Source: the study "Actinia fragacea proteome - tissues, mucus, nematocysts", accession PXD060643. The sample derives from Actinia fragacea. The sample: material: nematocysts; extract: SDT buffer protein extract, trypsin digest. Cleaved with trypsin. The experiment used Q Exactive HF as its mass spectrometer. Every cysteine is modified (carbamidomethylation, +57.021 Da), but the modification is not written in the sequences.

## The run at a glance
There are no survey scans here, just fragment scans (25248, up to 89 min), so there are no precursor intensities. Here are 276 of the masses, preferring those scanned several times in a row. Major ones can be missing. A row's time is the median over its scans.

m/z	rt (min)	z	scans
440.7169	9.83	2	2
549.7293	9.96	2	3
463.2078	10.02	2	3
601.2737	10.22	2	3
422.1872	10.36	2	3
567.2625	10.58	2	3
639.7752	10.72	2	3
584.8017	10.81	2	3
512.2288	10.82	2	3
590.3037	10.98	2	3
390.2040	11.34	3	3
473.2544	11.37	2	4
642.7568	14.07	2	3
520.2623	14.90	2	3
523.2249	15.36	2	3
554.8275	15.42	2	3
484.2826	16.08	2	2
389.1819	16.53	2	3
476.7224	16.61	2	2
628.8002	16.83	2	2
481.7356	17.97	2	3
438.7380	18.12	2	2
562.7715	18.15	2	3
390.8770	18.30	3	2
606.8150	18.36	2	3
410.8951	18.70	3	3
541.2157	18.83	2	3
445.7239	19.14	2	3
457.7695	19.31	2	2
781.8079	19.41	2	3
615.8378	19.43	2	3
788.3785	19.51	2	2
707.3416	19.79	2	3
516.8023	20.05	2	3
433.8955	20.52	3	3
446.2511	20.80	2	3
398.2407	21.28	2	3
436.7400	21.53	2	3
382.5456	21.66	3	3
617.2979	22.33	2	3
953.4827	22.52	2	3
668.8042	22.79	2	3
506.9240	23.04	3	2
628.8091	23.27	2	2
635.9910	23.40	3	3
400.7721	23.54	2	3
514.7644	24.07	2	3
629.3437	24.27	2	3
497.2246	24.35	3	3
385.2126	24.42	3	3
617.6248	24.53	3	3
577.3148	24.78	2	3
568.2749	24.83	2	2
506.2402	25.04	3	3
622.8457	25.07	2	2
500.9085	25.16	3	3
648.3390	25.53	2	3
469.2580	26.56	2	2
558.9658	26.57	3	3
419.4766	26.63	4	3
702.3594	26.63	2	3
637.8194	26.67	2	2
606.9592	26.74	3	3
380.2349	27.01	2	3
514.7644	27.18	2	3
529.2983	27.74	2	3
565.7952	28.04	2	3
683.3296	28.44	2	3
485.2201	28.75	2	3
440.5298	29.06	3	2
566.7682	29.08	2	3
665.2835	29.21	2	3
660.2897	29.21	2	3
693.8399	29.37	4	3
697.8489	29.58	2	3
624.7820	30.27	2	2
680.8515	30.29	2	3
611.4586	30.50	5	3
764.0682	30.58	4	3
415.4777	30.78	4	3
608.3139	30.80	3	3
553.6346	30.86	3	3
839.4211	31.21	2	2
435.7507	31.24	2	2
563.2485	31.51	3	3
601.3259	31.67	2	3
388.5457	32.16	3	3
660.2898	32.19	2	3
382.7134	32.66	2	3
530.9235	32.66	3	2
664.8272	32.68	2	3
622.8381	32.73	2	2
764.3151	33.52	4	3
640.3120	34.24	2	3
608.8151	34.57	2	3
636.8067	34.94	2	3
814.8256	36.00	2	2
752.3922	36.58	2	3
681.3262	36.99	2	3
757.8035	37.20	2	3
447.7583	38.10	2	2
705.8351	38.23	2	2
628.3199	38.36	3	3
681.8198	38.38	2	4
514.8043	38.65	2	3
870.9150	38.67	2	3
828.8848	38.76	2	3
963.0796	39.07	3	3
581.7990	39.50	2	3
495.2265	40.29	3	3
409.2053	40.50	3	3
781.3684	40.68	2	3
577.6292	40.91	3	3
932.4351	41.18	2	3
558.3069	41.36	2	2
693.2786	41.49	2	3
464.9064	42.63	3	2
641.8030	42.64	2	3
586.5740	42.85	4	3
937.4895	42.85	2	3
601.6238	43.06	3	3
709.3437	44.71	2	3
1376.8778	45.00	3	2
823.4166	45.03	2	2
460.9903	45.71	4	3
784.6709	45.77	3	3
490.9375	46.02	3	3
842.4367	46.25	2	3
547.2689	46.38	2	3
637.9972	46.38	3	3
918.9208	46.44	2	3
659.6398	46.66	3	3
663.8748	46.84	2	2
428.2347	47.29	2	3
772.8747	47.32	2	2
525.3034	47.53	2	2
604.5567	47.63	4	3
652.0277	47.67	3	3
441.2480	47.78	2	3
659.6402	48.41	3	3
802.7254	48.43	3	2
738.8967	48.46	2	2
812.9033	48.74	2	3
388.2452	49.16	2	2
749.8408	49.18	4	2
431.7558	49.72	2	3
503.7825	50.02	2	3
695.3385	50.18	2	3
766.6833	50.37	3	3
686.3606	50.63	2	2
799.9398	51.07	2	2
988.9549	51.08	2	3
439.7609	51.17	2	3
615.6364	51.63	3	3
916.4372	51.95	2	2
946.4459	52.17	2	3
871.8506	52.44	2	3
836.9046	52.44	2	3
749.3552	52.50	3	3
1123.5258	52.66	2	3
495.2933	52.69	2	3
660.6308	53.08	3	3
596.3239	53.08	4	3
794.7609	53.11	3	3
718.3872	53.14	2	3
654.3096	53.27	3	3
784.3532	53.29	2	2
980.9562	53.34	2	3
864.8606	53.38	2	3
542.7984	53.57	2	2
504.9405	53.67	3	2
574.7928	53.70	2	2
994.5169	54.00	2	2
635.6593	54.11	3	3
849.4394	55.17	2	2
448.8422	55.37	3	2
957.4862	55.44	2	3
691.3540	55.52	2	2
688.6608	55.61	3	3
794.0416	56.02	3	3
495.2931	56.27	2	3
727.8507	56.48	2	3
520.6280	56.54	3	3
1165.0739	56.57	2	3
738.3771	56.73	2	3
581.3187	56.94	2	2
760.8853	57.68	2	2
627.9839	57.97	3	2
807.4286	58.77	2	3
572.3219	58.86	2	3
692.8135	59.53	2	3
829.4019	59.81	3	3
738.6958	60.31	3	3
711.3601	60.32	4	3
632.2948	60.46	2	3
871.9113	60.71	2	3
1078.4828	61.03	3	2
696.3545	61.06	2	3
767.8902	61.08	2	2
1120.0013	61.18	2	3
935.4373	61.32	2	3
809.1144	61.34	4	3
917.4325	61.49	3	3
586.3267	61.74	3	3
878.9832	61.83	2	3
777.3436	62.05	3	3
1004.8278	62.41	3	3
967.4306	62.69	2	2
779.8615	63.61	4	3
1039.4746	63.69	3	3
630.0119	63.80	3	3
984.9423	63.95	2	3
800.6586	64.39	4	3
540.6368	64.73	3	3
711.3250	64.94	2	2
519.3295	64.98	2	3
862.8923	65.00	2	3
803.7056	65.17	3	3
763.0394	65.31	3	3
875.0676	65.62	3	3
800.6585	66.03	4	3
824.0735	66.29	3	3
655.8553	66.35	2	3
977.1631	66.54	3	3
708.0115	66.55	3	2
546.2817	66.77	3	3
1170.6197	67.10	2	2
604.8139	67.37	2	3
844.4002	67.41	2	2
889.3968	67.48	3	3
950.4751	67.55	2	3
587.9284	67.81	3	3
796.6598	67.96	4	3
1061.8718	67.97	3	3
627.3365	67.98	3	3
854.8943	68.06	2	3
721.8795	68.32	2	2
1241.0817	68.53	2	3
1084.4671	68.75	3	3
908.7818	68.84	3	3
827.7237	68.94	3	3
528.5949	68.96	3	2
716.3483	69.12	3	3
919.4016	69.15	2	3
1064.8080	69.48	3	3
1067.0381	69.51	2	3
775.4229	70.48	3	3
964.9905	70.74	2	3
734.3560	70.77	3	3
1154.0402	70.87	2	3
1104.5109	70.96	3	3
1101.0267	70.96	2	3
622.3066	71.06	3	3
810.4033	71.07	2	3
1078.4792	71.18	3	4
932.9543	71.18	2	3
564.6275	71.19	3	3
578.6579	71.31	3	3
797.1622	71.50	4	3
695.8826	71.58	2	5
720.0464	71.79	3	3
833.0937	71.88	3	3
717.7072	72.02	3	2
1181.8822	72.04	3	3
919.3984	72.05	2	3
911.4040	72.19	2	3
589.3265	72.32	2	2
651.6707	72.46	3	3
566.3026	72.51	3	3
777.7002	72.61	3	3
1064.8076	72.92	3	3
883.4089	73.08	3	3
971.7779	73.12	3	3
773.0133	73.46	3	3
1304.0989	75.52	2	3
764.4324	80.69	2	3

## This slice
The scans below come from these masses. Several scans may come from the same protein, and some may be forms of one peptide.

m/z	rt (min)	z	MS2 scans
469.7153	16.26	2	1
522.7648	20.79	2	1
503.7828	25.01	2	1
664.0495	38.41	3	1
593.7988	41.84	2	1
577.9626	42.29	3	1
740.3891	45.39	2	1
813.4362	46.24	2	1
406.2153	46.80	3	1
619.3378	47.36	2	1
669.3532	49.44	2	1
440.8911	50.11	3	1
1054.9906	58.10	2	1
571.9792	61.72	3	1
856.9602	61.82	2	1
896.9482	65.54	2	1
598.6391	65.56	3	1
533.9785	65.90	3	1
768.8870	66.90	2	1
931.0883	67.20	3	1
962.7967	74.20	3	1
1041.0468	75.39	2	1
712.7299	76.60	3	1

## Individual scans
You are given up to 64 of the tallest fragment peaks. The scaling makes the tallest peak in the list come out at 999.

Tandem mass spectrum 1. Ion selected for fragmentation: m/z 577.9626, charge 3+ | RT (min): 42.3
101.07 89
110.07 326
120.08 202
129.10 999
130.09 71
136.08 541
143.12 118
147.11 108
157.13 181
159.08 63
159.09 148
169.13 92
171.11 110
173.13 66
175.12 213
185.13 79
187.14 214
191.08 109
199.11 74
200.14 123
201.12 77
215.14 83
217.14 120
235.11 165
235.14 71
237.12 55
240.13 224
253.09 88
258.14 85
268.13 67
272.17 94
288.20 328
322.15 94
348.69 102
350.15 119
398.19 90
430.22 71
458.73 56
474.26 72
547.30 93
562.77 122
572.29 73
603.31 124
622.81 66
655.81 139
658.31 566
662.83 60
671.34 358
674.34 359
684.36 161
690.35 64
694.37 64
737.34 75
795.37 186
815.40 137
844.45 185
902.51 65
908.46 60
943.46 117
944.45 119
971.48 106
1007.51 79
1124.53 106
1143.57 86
Call: DFKPTSLQMHQMLR
Estimated confidence: 0.99
Source protein: Uncharacterized protein LOC116292464 (LOC116292464, A0A6P8HL40, Actinia tenebrosa)
Annotated peaks: Q immonium at 101.07, H immonium at 110.07, F immonium at 120.08, y1 at 175.12, a2 at 235.11, y2 at 288.20, y4 at 547.30, y9++ at 572.29, y10++ at 622.81, b6-H2O at 658.31, y11-NH3++ at 662.83, y11++ at 671.34, y5 at 684.36, y6 at 815.40, y7 at 943.46, y9 at 1143.57

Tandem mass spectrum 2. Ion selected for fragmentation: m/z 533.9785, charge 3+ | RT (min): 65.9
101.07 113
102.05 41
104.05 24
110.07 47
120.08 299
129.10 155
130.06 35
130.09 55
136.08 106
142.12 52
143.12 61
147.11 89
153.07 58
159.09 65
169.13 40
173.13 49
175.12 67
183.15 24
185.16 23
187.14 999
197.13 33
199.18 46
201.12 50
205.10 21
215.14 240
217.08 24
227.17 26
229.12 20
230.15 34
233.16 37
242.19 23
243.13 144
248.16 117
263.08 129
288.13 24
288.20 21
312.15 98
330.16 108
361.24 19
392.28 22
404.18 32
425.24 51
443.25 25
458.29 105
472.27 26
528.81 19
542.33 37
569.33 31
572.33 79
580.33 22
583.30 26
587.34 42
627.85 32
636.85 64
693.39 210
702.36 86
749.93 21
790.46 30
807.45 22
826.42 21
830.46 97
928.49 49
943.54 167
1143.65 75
Call: TILESILKDEPLTK
Estimated confidence: 0.99
Source protein: PX domain-containing protein kinase-like protein (LOC116297230, A0A6P8I0M8, Actinia tenebrosa)
Annotated peaks: E immonium at 102.05, y1-H2O at 129.10, y1-NH3 at 130.09, y1 at 147.11, int SI-CO at 173.13, a2 at 187.14, b2-H2O at 197.13, int IL-CO at 199.18, int SI at 201.12, b2 at 215.14, int ES at 217.08, int IL at 227.17, y2-H2O at 230.15, int LK at 242.19, int LE at 243.13, y2 at 248.16, int LES-H2O at 312.15, int LES at 330.16, y3 at 361.24, int ILES at 443.25, y4 at 458.29, y8++ at 472.27, y9++ at 528.81, y5-H2O at 569.33, y10++ at 572.33, y5 at 587.34, y11-H2O++ at 627.85, y11++ at 636.85, y12++ at 693.39, y6 at 702.36, y13++ at 749.93, y7 at 830.46, y8 at 943.54, y10 at 1143.65

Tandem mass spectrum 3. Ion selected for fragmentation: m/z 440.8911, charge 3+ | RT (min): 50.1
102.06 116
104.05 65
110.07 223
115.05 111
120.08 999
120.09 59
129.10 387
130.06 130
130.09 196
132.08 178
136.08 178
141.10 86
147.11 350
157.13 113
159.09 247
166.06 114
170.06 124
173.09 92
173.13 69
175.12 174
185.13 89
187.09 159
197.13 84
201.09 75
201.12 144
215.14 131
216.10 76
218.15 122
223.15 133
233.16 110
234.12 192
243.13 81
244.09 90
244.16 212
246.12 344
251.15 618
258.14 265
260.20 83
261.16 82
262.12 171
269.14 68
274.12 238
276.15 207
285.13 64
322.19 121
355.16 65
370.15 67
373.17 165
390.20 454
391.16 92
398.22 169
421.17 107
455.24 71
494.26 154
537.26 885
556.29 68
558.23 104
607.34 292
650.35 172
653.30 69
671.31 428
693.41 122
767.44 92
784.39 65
Call: LHFGTDLFNEK
Estimated confidence: 0.99
Source protein: Nicotinamide phosphoribosyltransferase (LOC116302032, A0A6P8IK00, Actinia tenebrosa)
Annotated peaks: E immonium at 102.06, H immonium at 110.07, F immonium at 120.08, y1-H2O at 129.10, y1-NH3 at 130.09, y1 at 147.11, y3-NH3++ at 187.09, int NE-CO at 216.10, a2 at 223.15, int LF-CO at 233.16, int FN-CO at 234.12, int NE at 244.09, b2 at 251.15, y2-H2O at 258.14, int LF at 261.16, int FN at 262.12, y4++ at 269.14, y2 at 276.15, int HF at 285.13, y3-NH3 at 373.17, y3 at 390.20, int FNE at 391.16, b3 at 398.22, int FGTD at 421.17, b4 at 455.24, y4 at 537.26, b5 at 556.29, y5 at 650.35, b6-H2O at 653.30, b6 at 671.31, b7 at 784.39

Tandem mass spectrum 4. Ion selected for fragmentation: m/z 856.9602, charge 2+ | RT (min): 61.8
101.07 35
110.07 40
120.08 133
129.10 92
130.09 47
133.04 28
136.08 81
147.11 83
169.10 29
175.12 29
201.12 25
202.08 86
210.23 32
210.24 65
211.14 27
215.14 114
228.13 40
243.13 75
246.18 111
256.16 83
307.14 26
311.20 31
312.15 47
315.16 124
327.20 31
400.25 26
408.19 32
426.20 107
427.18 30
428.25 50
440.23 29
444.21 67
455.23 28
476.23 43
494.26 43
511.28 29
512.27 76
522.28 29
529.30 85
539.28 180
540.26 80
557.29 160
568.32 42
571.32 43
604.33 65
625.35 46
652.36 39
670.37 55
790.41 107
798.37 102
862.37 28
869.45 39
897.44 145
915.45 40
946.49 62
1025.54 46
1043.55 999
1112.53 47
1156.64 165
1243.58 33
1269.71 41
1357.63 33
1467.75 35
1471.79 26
Call: ELSNLLPGVWKDDVK
Estimated confidence: 0.90
Source protein: Uncharacterized protein LOC116292464 (LOC116292464, A0A6P8HL40, Actinia tenebrosa)
Annotated peaks: y1-H2O at 129.10, y1-NH3 at 130.09, y1 at 147.11, int LS at 201.12, int SN at 202.08, int LP at 211.14, a2 at 215.14, int NL at 228.13, b2 at 243.13, y2 at 246.18, b3-H2O at 312.15, int LSN at 315.16, b4-H2O at 426.20, b4-NH3 at 427.18, int LSNL at 428.25, int PGVW at 440.23, b4 at 444.21, y4 at 476.23, y9++ at 522.28, a5 at 529.30, b5-H2O at 539.28, b5-NH3 at 540.26, b5 at 557.29, int PGVWK at 568.32, y5 at 604.33, b6-H2O at 652.36, b6 at 670.37, y6 at 790.41, y8 at 946.49, y9-H2O at 1025.54, y9 at 1043.55, y10 at 1156.64, y11 at 1269.71, b13 at 1467.75

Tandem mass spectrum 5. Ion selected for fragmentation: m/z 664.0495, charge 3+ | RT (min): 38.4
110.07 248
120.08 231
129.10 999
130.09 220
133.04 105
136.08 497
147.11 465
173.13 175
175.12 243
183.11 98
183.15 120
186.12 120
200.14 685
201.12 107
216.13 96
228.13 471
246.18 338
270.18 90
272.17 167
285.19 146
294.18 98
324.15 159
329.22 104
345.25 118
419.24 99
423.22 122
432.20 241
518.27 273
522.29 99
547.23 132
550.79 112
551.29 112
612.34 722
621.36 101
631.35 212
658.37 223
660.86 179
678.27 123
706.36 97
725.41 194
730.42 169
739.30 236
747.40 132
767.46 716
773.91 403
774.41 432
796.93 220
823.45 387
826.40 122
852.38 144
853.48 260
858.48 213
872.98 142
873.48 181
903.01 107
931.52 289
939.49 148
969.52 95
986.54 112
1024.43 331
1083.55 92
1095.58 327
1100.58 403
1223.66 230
Call: KGILVARPD[Methyl]SGDPPEVVVK
Estimated confidence: 0.15
Runners-up: KGILVARPDSGD[Methyl]PPEVVVK (prob. 0.15); KGILVAR[Methyl]PDSGDPPEVVVK (prob. 0.05)
Source protein: Nicotinamide phosphoribosyltransferase (LOC116302032, A0A6P8IK00, Actinia tenebrosa), if the peptide is right
Annotated peaks (best match): y1-H2O at 129.10, y1-NH3 at 130.09, y1 at 147.11, y3++ at 173.13, b2 at 186.12, y2 at 246.18, int PPE at 324.15, y3 at 345.25, int PPEV at 423.22, int PPEVV at 522.29, b12++ at 612.34, int PPEVVV at 621.36, prec-NH3+++ at 658.37, b13++ at 660.86, y7 at 767.46, b15++ at 773.91, b15++ isotope at 774.41, b16++ at 823.45, b17++ at 872.98, b17++ isotope at 873.48, y17++ at 903.01, y18++ at 931.52, b12 at 1223.66

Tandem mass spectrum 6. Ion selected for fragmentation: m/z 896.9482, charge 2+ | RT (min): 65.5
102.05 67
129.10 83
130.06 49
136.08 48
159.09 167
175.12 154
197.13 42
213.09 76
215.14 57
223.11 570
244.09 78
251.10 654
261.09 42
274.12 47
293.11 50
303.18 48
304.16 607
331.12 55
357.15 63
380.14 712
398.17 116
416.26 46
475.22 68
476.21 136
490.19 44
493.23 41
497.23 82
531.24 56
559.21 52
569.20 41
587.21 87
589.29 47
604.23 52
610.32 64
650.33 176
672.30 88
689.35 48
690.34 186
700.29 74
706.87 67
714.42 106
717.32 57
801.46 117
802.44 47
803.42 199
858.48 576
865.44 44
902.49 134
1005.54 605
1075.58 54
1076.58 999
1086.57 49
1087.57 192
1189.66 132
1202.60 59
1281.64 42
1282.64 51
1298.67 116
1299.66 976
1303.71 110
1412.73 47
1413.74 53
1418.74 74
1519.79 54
Call: WSTDNIAFGSGGALLQR
Estimated confidence: 0.99
Source protein: Nicotinamide phosphoribosyltransferase (LOC116302032, A0A6P8IK00, Actinia tenebrosa)
Annotated peaks: W immonium at 159.09, y1 at 175.12, b2 at 274.12, y2 at 303.18, int TDN at 331.12, b3-H2O at 357.15, y3 at 416.26, b4 at 490.19, b5-NH3 at 587.21, b5 at 604.23, b6-NH3 at 700.29, y7 at 714.42, b6 at 717.32, y8 at 801.46, y9 at 858.48, y10 at 1005.54, y11 at 1076.58, y12 at 1189.66, y13 at 1303.71, y14 at 1418.74, y15 at 1519.79

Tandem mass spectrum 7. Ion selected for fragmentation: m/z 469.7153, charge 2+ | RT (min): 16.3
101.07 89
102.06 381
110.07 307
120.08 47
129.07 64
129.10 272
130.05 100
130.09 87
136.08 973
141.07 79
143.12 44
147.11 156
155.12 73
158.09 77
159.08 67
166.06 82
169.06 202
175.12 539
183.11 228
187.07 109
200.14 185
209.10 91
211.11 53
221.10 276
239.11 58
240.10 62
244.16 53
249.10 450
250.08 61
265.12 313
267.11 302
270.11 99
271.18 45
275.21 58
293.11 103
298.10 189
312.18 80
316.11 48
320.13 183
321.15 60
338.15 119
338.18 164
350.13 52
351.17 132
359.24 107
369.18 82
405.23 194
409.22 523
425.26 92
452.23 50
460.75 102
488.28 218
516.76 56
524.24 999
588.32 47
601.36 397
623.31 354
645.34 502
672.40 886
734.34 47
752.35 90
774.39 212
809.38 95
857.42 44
Call: EGEVDAYR
Estimated confidence: 0.99
Source protein: Nicotinamide phosphoribosyltransferase (LOC116302032, A0A6P8IK00, Actinia tenebrosa)
Annotated peaks: a1 at 102.06, Y immonium at 136.08, y1-NH3 at 158.09, a2 at 159.08, b2-H2O at 169.06, y1 at 175.12, b2 at 187.07, b3-H2O at 298.10, b3 at 316.11, y2-NH3 at 321.15, y2 at 338.18, y3 at 409.22, y4 at 524.24, y5 at 623.31, y6-H2O at 734.34, y6 at 752.35, y7 at 809.38
Likely also present: YEGYLHR/2 at m/z 469.23, with b2 at 293.11, y2 at 312.18, b3 at 350.13, y3 at 425.26, y4 at 588.32, y5 at 645.34, y6 at 774.39

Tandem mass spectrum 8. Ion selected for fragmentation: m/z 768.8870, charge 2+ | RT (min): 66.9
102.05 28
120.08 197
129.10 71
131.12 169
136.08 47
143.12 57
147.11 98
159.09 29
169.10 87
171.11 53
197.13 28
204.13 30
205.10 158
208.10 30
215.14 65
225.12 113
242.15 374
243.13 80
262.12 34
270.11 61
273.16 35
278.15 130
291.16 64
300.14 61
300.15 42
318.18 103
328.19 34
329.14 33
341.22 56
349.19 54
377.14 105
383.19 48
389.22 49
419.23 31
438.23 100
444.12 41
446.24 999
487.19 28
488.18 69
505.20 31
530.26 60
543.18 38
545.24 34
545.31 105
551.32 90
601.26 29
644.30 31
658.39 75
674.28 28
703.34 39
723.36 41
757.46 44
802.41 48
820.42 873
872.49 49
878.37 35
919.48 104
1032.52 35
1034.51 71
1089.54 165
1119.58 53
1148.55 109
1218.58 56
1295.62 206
Call: IQFNDVPGDIFSGK
Estimated confidence: 0.99
Source protein: Glucose-6-phosphate 1-dehydrogenase (LOC116289479, A0A6P8HAY2, Actinia tenebrosa)
Annotated peaks: F immonium at 120.08, y1-H2O at 129.10, y1 at 147.11, int VP at 197.13, y2 at 204.13, b2-NH3 at 225.12, b2 at 242.15, int FN at 262.12, int PGD at 270.11, y3 at 291.16, int NDV at 329.14, int FND at 377.14, int PGDI at 383.19, b3 at 389.22, y4 at 438.23, int QFND at 505.20, int PGDIF at 530.26, y5 at 551.32, b5-NH3 at 601.26, y13-H2O++ at 703.34, y7 at 723.36, y8-H2O at 802.41, y8 at 820.42, y9 at 919.48, y10 at 1034.51, y11 at 1148.55, y12 at 1295.62

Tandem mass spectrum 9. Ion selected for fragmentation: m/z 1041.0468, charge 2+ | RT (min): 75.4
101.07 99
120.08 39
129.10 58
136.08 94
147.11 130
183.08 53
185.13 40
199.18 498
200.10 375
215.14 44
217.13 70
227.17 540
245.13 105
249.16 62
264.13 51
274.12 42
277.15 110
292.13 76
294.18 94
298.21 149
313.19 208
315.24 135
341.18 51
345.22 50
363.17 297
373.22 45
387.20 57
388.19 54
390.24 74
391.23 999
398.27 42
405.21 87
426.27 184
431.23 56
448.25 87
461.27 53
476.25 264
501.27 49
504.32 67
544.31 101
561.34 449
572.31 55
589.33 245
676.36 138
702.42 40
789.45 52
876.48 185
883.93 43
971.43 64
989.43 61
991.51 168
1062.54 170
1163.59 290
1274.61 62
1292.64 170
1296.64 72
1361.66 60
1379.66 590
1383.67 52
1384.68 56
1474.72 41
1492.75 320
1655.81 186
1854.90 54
Call: IIAQYLSETADSLDGLPFK
Estimated confidence: 0.99
Source protein: Nicotinamide phosphoribosyltransferase (LOC116302032, A0A6P8IK00, Actinia tenebrosa)
Annotated peaks: Q immonium at 101.07, F immonium at 120.08, y1-H2O at 129.10, Y immonium at 136.08, y1 at 147.11, int IA at 185.13, a2 at 199.18, int AQ at 200.10, int PF-CO at 217.13, b2 at 227.17, int PF at 245.13, int QY-CO at 264.13, y2-NH3 at 277.15, int QY at 292.13, y2 at 294.18, b3 at 298.21, int IAQ at 313.19, int AQY at 363.17, y3-H2O at 373.22, y3 at 391.23, a4 at 398.27, int QYL at 405.21, b4 at 426.27, int IAQY at 476.25, y4 at 504.32, y5-NH3 at 544.31, y5 at 561.34, b5-NH3 at 572.31, b5 at 589.33, y6 at 676.36, b6 at 702.42, b7 at 789.45, y8 at 876.48, y16-NH3++ at 883.93, y9 at 991.51, y10 at 1062.54, y11 at 1163.59, b12-H2O at 1274.61, b12 at 1292.64, y13-H2O at 1361.66, y13 at 1379.66, y14 at 1492.75, y15 at 1655.81, y17 at 1854.90

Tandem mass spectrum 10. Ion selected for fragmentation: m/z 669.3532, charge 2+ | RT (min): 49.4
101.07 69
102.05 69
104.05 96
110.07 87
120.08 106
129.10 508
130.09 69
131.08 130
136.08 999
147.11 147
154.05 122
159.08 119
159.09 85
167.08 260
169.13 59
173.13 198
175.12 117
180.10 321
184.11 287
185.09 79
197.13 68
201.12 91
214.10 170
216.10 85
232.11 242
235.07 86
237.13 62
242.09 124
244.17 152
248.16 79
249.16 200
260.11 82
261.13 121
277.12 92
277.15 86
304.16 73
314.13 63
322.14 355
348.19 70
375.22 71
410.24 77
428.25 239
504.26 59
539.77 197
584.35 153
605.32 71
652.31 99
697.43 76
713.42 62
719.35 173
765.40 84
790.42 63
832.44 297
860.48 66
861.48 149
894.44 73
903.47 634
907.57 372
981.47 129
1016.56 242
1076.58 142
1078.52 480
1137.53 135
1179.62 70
Call: SAYLALNTELDK
Estimated confidence: 0.99
Source protein: Glucose-6-phosphate 1-dehydrogenase (LOC116289479, A0A6P8HAY2, Actinia tenebrosa)
Annotated peaks: E immonium at 102.05, y1-H2O at 129.10, y1-NH3 at 130.09, a2 at 131.08, Y immonium at 136.08, y1 at 147.11, b2 at 159.08, b3 at 322.14, int AYL at 348.19, y3 at 375.22, y4 at 504.26, y5 at 605.32, y6 at 719.35, y7 at 832.44, y8 at 903.47, y9 at 1016.56, y10 at 1179.62

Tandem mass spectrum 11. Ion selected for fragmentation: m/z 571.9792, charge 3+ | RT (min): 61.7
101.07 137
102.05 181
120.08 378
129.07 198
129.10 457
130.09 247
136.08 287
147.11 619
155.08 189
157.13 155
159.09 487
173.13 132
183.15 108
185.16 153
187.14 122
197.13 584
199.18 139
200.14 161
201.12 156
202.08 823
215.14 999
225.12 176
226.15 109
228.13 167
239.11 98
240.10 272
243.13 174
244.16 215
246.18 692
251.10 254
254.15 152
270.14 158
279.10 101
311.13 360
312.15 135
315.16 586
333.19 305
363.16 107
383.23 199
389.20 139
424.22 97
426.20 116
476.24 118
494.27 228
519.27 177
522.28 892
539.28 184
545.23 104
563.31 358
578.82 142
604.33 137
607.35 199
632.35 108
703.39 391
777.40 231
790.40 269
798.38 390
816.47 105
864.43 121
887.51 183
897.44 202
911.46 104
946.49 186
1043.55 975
Call: ELSNLLPGVWKDDVK selected as M+1
Estimated confidence: 0.99
Source protein: Uncharacterized protein LOC116292464 (LOC116292464, A0A6P8HL40, Actinia tenebrosa)
Annotated peaks: a1 at 102.05, y1-H2O at 129.10, y1-NH3 at 130.09, y1 at 147.11, W immonium at 159.09, a2 at 215.14, b2-H2O at 225.12, b2 at 243.13, y2 at 246.18, int PGV at 254.15, b3-H2O at 312.15, int LSN at 315.16, b4-H2O at 426.20, y4 at 476.24, y9++ at 522.28, b5-H2O at 539.28, int WKDD at 545.23, y10++ at 578.82, y5 at 604.33, y6 at 790.40, y8 at 946.49, y9 at 1043.55

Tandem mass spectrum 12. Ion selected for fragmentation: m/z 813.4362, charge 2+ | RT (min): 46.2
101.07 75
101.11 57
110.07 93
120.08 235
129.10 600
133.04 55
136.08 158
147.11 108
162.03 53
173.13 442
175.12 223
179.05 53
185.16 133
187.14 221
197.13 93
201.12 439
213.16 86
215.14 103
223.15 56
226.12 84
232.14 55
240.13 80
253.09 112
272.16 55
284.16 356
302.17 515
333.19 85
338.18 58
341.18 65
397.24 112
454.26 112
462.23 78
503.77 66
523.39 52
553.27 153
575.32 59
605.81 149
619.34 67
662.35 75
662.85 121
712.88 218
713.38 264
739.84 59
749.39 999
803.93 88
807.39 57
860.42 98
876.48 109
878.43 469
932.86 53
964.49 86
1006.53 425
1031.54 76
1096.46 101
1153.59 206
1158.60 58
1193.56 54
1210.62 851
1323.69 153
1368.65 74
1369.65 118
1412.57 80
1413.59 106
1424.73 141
Call: SITIGFKEPVGTYGR selected as M+1
Estimated confidence: 0.99
Source protein: Glucose-6-phosphate 1-dehydrogenase (LOC116289479, A0A6P8HAY2, Actinia tenebrosa)
Annotated peaks: K immonium at 101.11, F immonium at 120.08, Y immonium at 136.08, a2 at 173.13, y1 at 175.12, int IT-CO at 187.14, int PV at 197.13, b2 at 201.12, int IT at 215.14, y2 at 232.14, int TIG at 272.16, b3-H2O at 284.16, b3 at 302.17, int GFK at 333.19, b4-H2O at 397.24, b5-H2O at 454.26, int GFKE at 462.23, y9++ at 503.77, y5 at 553.27, y11++ at 605.81, b6 at 619.34, y12++ at 662.35, y12++ isotope at 662.85, y13++ at 712.88, y13++ isotope at 713.38, y7 at 749.39, prec-H2O++ at 803.93, y8-H2O at 860.42, b8 at 876.48, y8 at 878.43, y9 at 1006.53, y10 at 1153.59, y11 at 1210.62, y12 at 1323.69, y13 at 1424.73

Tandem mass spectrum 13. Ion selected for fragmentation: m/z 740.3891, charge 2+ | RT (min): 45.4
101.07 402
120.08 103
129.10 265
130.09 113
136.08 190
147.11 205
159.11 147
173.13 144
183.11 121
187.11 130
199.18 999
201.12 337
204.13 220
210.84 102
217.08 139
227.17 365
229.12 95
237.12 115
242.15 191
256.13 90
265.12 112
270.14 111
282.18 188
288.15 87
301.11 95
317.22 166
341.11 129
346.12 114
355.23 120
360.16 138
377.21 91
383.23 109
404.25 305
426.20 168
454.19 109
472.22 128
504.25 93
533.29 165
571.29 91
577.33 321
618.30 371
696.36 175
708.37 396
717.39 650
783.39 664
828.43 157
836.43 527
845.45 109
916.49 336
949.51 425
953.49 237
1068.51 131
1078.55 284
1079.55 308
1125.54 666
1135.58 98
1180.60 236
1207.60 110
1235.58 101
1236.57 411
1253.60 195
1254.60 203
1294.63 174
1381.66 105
Call: IIQGDGISYESLGK
Estimated confidence: 0.99
Source protein: Nicotinamide phosphoribosyltransferase (LOC116302032, A0A6P8IK00, Actinia tenebrosa)
Annotated peaks: Q immonium at 101.07, y1-H2O at 129.10, y1-NH3 at 130.09, Y immonium at 136.08, y1 at 147.11, int IS-CO at 173.13, int IS-H2O at 183.11, y2-NH3 at 187.11, a2 at 199.18, int IS at 201.12, y2 at 204.13, int ES at 217.08, b2 at 227.17, int IQ at 242.15, int QGD at 301.11, y3 at 317.22, b3 at 355.23, y4 at 404.25, y5 at 533.29, y12-H2O++ at 618.30, y6 at 696.36, y7 at 783.39, y9 at 953.49, y10 at 1068.51, y11 at 1125.54, y12-H2O at 1235.58, y12-NH3 at 1236.57, y12 at 1253.60, y12 isotope at 1254.60

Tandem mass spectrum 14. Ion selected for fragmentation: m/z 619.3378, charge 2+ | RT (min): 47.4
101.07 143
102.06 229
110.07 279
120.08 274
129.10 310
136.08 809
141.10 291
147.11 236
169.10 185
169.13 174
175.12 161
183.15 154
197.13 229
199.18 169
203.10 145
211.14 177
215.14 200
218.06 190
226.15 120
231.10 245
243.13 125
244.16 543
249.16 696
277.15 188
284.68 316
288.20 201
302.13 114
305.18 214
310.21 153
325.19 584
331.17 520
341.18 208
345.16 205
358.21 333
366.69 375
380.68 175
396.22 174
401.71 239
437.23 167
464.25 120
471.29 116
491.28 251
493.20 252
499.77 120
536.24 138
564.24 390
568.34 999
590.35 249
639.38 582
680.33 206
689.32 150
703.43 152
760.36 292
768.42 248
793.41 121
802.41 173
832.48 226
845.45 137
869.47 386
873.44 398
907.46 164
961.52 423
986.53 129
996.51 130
Call: LYEEIVSVTGK
Estimated confidence: 0.99
Source protein: Uncharacterized protein LOC116305923 (LOC116305923, A0A6P8J260, Actinia tenebrosa)
Annotated peaks: E immonium at 102.06, y1-H2O at 129.10, Y immonium at 136.08, y1 at 147.11, a2 at 249.16, b2 at 277.15, y3 at 305.18, y5 at 491.28, y6 at 590.35, y7 at 703.43, y8 at 832.48, y9 at 961.52

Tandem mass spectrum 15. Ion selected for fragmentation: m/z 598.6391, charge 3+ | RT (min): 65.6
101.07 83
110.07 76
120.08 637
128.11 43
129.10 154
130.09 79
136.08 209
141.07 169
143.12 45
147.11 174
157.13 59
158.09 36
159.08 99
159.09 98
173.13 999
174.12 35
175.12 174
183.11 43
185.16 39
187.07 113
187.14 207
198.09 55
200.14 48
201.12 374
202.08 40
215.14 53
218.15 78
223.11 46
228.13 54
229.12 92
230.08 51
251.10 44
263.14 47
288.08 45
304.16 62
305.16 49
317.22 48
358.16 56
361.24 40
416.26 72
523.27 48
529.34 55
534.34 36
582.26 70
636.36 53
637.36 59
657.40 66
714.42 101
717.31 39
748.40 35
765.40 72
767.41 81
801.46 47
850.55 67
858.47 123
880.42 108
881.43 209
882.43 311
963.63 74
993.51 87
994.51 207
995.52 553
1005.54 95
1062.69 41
Call: WSTDNIAFGSGGALLQR selected as M+1
Estimated confidence: 0.98
Source protein: Nicotinamide phosphoribosyltransferase (LOC116302032, A0A6P8IK00, Actinia tenebrosa)
Annotated peaks: Q immonium at 101.07, F immonium at 120.08, y1-NH3 at 158.09, W immonium at 159.09, y1 at 175.12, int GSG at 202.08, y3 at 416.26, y4 at 529.34, y6 at 657.40, y7 at 714.42, b6 at 717.31, y8 at 801.46, y9 at 858.47, y10 at 1005.54

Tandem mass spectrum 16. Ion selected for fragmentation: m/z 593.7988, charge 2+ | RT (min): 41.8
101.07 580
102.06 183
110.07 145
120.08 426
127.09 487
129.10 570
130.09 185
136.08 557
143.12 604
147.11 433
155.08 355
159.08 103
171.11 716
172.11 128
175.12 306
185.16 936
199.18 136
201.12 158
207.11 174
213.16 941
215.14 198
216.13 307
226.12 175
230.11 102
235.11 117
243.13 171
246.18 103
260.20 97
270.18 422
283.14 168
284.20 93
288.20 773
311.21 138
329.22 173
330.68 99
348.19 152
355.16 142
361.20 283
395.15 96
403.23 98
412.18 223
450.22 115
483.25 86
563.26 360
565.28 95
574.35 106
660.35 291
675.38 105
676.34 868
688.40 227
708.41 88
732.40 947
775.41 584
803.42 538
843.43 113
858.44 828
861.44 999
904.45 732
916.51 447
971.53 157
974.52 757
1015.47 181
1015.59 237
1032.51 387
Call: GPQEVLCDLR
Estimated confidence: 0.75
Annotated peaks: Q immonium at 101.07, E immonium at 102.06, a2 at 127.09, b2 at 155.08, y1 at 175.12, b3 at 283.14, y2 at 288.20, int PQE at 355.16, b4-NH3 at 395.15, y3 at 403.23, b4 at 412.18, y4 at 563.26, y9++ at 565.28, y5 at 676.34, y6 at 775.41, y7 at 904.45, y8 at 1032.51

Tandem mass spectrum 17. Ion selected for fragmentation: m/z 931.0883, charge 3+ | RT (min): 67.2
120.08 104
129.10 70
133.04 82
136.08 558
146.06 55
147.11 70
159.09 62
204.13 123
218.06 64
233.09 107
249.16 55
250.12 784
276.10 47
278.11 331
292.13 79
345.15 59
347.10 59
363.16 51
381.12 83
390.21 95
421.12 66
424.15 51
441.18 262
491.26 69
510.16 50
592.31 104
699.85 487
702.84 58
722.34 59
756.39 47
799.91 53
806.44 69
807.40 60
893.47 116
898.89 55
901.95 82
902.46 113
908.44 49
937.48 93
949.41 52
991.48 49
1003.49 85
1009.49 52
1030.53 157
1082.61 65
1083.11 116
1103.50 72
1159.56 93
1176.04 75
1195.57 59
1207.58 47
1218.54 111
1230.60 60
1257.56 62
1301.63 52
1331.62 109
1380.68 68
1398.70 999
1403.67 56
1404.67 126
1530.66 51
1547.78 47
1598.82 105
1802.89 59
Call: NYYGCEMAGFSIPAAEHSTITTWGK
Estimated confidence: 0.99
Source protein: a variant or close relative of Nicotinamide phosphoribosyltransferase (LOC116302032, A0A6P8IK00, Actinia tenebrosa)
Annotated peaks: F immonium at 120.08, y1-H2O at 129.10, C(cam) immonium at 133.04, Y immonium at 136.08, y1 at 147.11, W immonium at 159.09, y2 at 204.13, int GC at 218.06, a2 at 250.12, b2 at 278.11, int GFS at 292.13, int TWG at 345.15, int GCE at 347.10, int AGFS at 363.16, int YGC at 381.12, y3 at 390.21, int CEM at 421.12, b3-NH3 at 424.15, b3 at 441.18, y4 at 491.26, int YGCE at 510.16, y5 at 592.31, y13++ at 699.85, y14++ at 756.39, y15++ at 799.91, y7 at 806.44, y8 at 893.47, y17++ at 901.95, y17++ isotope at 902.46, y18++ at 937.48, y9 at 1030.53, y10 at 1159.56, y22++ at 1176.04, y11 at 1230.60, y23++ at 1257.56, y12 at 1301.63, y13-H2O at 1380.68, y13 at 1398.70, y15 at 1598.82, y17 at 1802.89

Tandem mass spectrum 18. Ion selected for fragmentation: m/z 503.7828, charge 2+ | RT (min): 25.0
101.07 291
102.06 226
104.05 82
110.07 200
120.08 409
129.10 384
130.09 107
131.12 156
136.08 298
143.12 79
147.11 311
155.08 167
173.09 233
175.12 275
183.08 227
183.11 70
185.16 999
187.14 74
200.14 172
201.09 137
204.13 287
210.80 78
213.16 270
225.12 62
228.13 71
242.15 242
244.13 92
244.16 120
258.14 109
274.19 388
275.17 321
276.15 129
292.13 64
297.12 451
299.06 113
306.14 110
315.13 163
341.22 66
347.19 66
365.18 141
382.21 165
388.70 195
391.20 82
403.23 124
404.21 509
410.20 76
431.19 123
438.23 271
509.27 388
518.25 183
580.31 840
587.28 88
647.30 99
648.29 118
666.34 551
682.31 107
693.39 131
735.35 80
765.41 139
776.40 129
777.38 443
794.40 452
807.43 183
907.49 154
Call: VLQYVGAEK
Estimated confidence: 0.99
Source protein: Maleylacetoacetate isomerase-like (LOC116296398, A0A6P8I5L9, Actinia tenebrosa)
Annotated peaks: Q immonium at 101.07, E immonium at 102.06, y1-H2O at 129.10, y1-NH3 at 130.09, Y immonium at 136.08, y1 at 147.11, a2 at 185.16, b2 at 213.16, int VGA at 228.13, y2-H2O at 258.14, y2 at 276.15, b3 at 341.22, y3 at 347.19, y7-H2O++ at 388.70, int QYV at 391.20, y4 at 404.21, y6 at 666.34, y7-NH3 at 777.38, y7 at 794.40, y8 at 907.49

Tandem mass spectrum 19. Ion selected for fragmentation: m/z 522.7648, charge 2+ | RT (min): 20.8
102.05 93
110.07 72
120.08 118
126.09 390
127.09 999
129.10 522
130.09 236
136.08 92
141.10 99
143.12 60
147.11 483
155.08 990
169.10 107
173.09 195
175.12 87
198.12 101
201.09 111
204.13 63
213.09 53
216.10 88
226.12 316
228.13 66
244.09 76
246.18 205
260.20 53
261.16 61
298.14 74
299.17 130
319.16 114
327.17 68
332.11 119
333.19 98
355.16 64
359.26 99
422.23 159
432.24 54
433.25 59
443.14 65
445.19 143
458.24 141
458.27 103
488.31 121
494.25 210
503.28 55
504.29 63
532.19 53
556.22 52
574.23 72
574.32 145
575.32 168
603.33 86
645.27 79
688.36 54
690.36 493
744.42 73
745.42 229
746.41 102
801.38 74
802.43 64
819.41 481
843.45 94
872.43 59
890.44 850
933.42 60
Call: GPAESDELVK
Estimated confidence: 0.99
Source protein: Glucose-6-phosphate 1-dehydrogenase (LOC116289479, A0A6P8HAY2, Actinia tenebrosa)
Annotated peaks: E immonium at 102.05, a2 at 127.09, y1-H2O at 129.10, y1-NH3 at 130.09, int PA-CO at 141.10, y1 at 147.11, b2 at 155.08, int PA at 169.10, int AE-CO at 173.09, a3 at 198.12, int AE at 201.09, b3 at 226.12, y2 at 246.18, int PAE at 298.14, a4 at 327.17, int ESD at 332.11, b4 at 355.16, y3 at 359.26, int SDEL at 445.19, y4 at 488.31, y9++ at 494.25, y5 at 603.33, y6 at 690.36, y7 at 819.41, y8-H2O at 872.43, y8 at 890.44

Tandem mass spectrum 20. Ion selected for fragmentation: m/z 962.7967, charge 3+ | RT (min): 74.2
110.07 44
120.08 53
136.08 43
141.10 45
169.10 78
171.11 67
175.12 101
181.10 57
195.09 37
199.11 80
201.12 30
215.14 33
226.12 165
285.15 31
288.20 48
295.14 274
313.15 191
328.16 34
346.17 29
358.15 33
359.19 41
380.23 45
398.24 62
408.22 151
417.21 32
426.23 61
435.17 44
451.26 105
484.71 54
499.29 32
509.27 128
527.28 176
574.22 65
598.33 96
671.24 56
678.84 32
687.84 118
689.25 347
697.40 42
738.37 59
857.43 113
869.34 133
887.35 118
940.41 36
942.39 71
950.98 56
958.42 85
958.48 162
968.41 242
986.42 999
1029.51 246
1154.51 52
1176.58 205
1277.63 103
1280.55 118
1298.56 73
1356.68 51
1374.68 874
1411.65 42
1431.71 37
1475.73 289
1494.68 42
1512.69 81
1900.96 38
Call: HGYTDDPTVPAGSITPTFATCVFYIR
Estimated confidence: 0.99
Source protein: Glucose-6-phosphate 1-dehydrogenase (LOC116289479, A0A6P8HAY2, Actinia tenebrosa)
Annotated peaks: H immonium at 110.07, F immonium at 120.08, Y immonium at 136.08, int PA-CO at 141.10, int PA at 169.10, int PT-CO at 171.11, y1 at 175.12, int PT-H2O at 181.10, b2 at 195.09, int PT at 199.11, int TV at 201.12, int IT at 215.14, int PAG at 226.12, y2 at 288.20, int PAGS at 313.15, int PTF-H2O at 328.16, int PTF at 346.17, b3 at 358.15, int GSIT at 359.19, int PTFA at 417.21, int PAGSI at 426.23, b8-H2O++ at 435.17, y3 at 451.26, b9-H2O++ at 484.71, int PAGSIT at 527.28, b5 at 574.22, y4 at 598.33, b6-H2O at 671.24, y11-H2O++ at 678.84, y11++ at 687.84, b6 at 689.25, y5 at 697.40, y12++ at 738.37, y6 at 857.43, b8-H2O at 869.34, b8 at 887.35, y17++ at 950.98, a9 at 958.42, y7 at 958.48, b9-H2O at 968.41, b9 at 986.42, y8 at 1029.51, b11 at 1154.51, y9 at 1176.58, y10 at 1277.63, b13-H2O at 1280.55, b13 at 1298.56, y11-H2O at 1356.68, y11 at 1374.68, b14 at 1411.65, y12 at 1475.73, b15-H2O at 1494.68, b15 at 1512.69, y17 at 1900.96

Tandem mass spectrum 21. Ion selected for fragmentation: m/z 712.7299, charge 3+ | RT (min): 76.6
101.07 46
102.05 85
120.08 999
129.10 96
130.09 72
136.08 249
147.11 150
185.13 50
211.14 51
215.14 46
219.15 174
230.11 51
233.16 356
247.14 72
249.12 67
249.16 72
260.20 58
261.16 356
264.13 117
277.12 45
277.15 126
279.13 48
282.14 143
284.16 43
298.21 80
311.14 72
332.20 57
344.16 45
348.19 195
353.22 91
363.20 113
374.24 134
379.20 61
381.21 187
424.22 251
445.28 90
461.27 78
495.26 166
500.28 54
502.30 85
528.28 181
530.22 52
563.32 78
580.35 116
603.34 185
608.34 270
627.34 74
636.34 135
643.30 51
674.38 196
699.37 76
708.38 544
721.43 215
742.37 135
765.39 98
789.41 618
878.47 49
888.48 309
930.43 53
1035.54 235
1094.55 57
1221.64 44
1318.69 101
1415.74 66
Call: LFYLALPPSVFVDATQNIK
Estimated confidence: 0.98
Source protein: Glucose-6-phosphate 1-dehydrogenase (LOC116289479, A0A6P8HAY2, Actinia tenebrosa)
Annotated peaks: Q immonium at 101.07, F immonium at 120.08, y1-H2O at 129.10, y1-NH3 at 130.09, Y immonium at 136.08, y1 at 147.11, int LA at 185.13, int LP at 211.14, int VF-CO at 219.15, int TQ at 230.11, a2 at 233.16, int VF at 247.14, int YL-CO at 249.16, y2 at 260.20, b2 at 261.16, int PPS-H2O at 264.13, int YL at 277.15, int PPS at 282.14, int PSV at 284.16, int LAL at 298.21, int FY at 311.14, int TQN at 344.16, int YLA at 348.19, y3 at 374.24, int PPSV at 381.21, b3 at 424.22, int YLAL at 461.27, int FYLA at 495.26, y4 at 502.30, int PPSVF at 528.28, a5 at 580.35, y5 at 603.34, b5 at 608.34, int PPSVFV at 627.34, y6 at 674.38, y13-H2O++ at 699.37, y13++ at 708.38, b6 at 721.43, y7 at 789.41, y8 at 888.48, y9 at 1035.54, y11 at 1221.64, y12 at 1318.69, y13 at 1415.74

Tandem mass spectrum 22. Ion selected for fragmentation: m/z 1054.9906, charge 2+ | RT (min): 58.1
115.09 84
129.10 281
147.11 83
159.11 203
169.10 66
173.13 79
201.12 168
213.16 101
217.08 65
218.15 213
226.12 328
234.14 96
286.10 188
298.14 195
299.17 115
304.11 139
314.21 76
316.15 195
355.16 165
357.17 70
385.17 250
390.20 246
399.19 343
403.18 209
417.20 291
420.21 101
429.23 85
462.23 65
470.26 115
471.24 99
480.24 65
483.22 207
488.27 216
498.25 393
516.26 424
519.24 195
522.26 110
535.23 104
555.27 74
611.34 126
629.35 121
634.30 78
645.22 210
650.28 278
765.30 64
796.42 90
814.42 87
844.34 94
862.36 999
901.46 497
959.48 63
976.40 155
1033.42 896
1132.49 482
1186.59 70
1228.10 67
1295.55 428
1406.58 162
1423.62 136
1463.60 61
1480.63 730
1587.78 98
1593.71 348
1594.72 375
Call: LSDTVLGQYVGNPDMEGDAK
Estimated confidence: 0.99
Source protein: Glucose-6-phosphate 1-dehydrogenase (LOC116289479, A0A6P8HAY2, Actinia tenebrosa)
Annotated peaks: y1-H2O at 129.10, y1 at 147.11, a2 at 173.13, b2 at 201.12, int VL at 213.16, int DT at 217.08, y2 at 218.15, int SDT-H2O at 286.10, b3-H2O at 298.14, int LGQ at 299.17, int SDT at 304.11, int TVL at 314.21, b3 at 316.15, y4 at 390.20, b4-H2O at 399.19, int SDTV at 403.18, b4 at 417.20, int DTVL at 429.23, int LGQY at 462.23, a5 at 488.27, b5-H2O at 498.25, b5 at 516.26, y5 at 519.24, b6-H2O at 611.34, b6 at 629.35, int PDMEGD at 645.22, y6 at 650.28, y7 at 765.30, b8-H2O at 796.42, b8 at 814.42, y8-H2O at 844.34, y8 at 862.36, b9-H2O at 959.48, y9 at 976.40, y10 at 1033.42, y11 at 1132.49, y12 at 1295.55, y13-NH3 at 1406.58, y13 at 1423.62, y14-NH3 at 1463.60, y14 at 1480.63, y15 at 1593.71, y15 isotope at 1594.72

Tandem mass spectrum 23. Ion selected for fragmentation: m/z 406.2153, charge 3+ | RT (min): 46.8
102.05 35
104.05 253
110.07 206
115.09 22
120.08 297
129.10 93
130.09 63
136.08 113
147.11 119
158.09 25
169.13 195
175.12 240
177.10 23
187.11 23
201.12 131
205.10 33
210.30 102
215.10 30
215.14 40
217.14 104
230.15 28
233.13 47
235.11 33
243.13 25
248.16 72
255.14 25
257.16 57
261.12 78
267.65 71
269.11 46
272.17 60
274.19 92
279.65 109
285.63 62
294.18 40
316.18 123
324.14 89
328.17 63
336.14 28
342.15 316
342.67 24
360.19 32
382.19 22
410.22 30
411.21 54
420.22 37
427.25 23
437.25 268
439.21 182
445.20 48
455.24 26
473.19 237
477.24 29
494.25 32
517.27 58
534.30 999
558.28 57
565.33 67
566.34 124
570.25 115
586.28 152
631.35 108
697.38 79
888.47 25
Call: GFHMLPPYVR
Estimated confidence: 0.99
Source protein: Nicotinamide phosphoribosyltransferase (LOC116302032, A0A6P8IK00, Actinia tenebrosa)
Annotated peaks: M immonium at 104.05, H immonium at 110.07, F immonium at 120.08, Y immonium at 136.08, y1-NH3 at 158.09, y1 at 175.12, a2 at 177.10, b2 at 205.10, int PY-CO at 233.13, y2-NH3 at 257.16, int PY at 261.12, y4++ at 267.65, int HM at 269.11, y2 at 274.19, y5++ at 316.18, b3-H2O at 324.14, b3 at 342.15, int PYV at 360.19, int HML at 382.19, y3-NH3 at 420.22, y3 at 437.25, a4 at 445.20, b4 at 473.19, y4-NH3 at 517.27, y4 at 534.30, a5 at 558.28, b5 at 586.28, y5 at 631.35

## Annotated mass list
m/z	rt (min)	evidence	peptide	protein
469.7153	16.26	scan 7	EGEVDAYR	Nicotinamide phosphoribosyltransferase (A0A6P8IK00)
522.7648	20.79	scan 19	GPAESDELVK	Glucose-6-phosphate 1-dehydrogenase (A0A6P8HAY2)
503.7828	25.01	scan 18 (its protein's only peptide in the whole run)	VLQYVGAEK	Maleylacetoacetate isomerase-like (A0A6P8I5L9) (rests on one peptide)
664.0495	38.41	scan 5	KGILVARPD[Methyl]SGDPPEVVVK (only a guess)	Nicotinamide phosphoribosyltransferase (A0A6P8IK00), if the peptide is right
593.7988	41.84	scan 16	GPQEVLCDLR (uncertain)	-
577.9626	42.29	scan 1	DFKPTSLQMHQMLR	Uncharacterized protein LOC116292464 (A0A6P8HL40)
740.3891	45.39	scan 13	IIQGDGISYESLGK	Nicotinamide phosphoribosyltransferase (A0A6P8IK00)
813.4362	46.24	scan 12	SITIGFKEPVGTYGR selected as M+1	Glucose-6-phosphate 1-dehydrogenase (A0A6P8HAY2)
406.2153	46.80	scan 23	GFHMLPPYVR	Nicotinamide phosphoribosyltransferase (A0A6P8IK00)
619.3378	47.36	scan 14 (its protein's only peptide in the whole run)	LYEEIVSVTGK	Uncharacterized protein LOC116305923 (A0A6P8J260) (rests on one peptide)
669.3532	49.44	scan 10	SAYLALNTELDK	Glucose-6-phosphate 1-dehydrogenase (A0A6P8HAY2)
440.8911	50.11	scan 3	LHFGTDLFNEK	Nicotinamide phosphoribosyltransferase (A0A6P8IK00)
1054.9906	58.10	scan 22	LSDTVLGQYVGNPDMEGDAK	Glucose-6-phosphate 1-dehydrogenase (A0A6P8HAY2)
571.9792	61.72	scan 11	ELSNLLPGVWKDDVK selected as M+1	Uncharacterized protein LOC116292464 (A0A6P8HL40)
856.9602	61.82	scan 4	ELSNLLPGVWKDDVK	Uncharacterized protein LOC116292464 (A0A6P8HL40)
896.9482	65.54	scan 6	WSTDNIAFGSGGALLQR	Nicotinamide phosphoribosyltransferase (A0A6P8IK00)
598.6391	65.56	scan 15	WSTDNIAFGSGGALLQR selected as M+1	Nicotinamide phosphoribosyltransferase (A0A6P8IK00)
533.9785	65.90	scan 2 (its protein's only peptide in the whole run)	TILESILKDEPLTK	PX domain-containing protein kinase-like protein (A0A6P8I0M8) (rests on one peptide)
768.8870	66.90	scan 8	IQFNDVPGDIFSGK	Glucose-6-phosphate 1-dehydrogenase (A0A6P8HAY2)
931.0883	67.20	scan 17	NYYGCEMAGFSIPAAEHSTITTWGK	a variant or close relative of Nicotinamide phosphoribosyltransferase (A0A6P8IK00)
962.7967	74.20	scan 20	HGYTDDPTVPAGSITPTFATCVFYIR	Glucose-6-phosphate 1-dehydrogenase (A0A6P8HAY2)
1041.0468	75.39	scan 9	IIAQYLSETADSLDGLPFK	Nicotinamide phosphoribosyltransferase (A0A6P8IK00)
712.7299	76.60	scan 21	LFYLALPPSVFVDATQNIK	Glucose-6-phosphate 1-dehydrogenase (A0A6P8HAY2)

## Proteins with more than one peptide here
- Scans 1, 4 and 11: 2 peptides of Uncharacterized protein LOC116292464 (LOC116292464, A0A6P8HL40, Actinia tenebrosa). These scans cover residues 41-54 and 102-116 of its 187 residues.
- Scans 3, 6, 7, 9, 13, 15, 17 and 23: 7 peptides of Nicotinamide phosphoribosyltransferase (LOC116302032, A0A6P8IK00, Actinia tenebrosa) or of its close relatives. Scan 5 may belong here too.
- Scans 8, 10, 12, 19, 20, 21 and 22: 7 peptides of Glucose-6-phosphate 1-dehydrogenase (LOC116289479, A0A6P8HAY2, Actinia tenebrosa). These scans cover residues 133-144, 154-172, 249-263, 317-362, 388-401 and 505-514 of its 533 residues.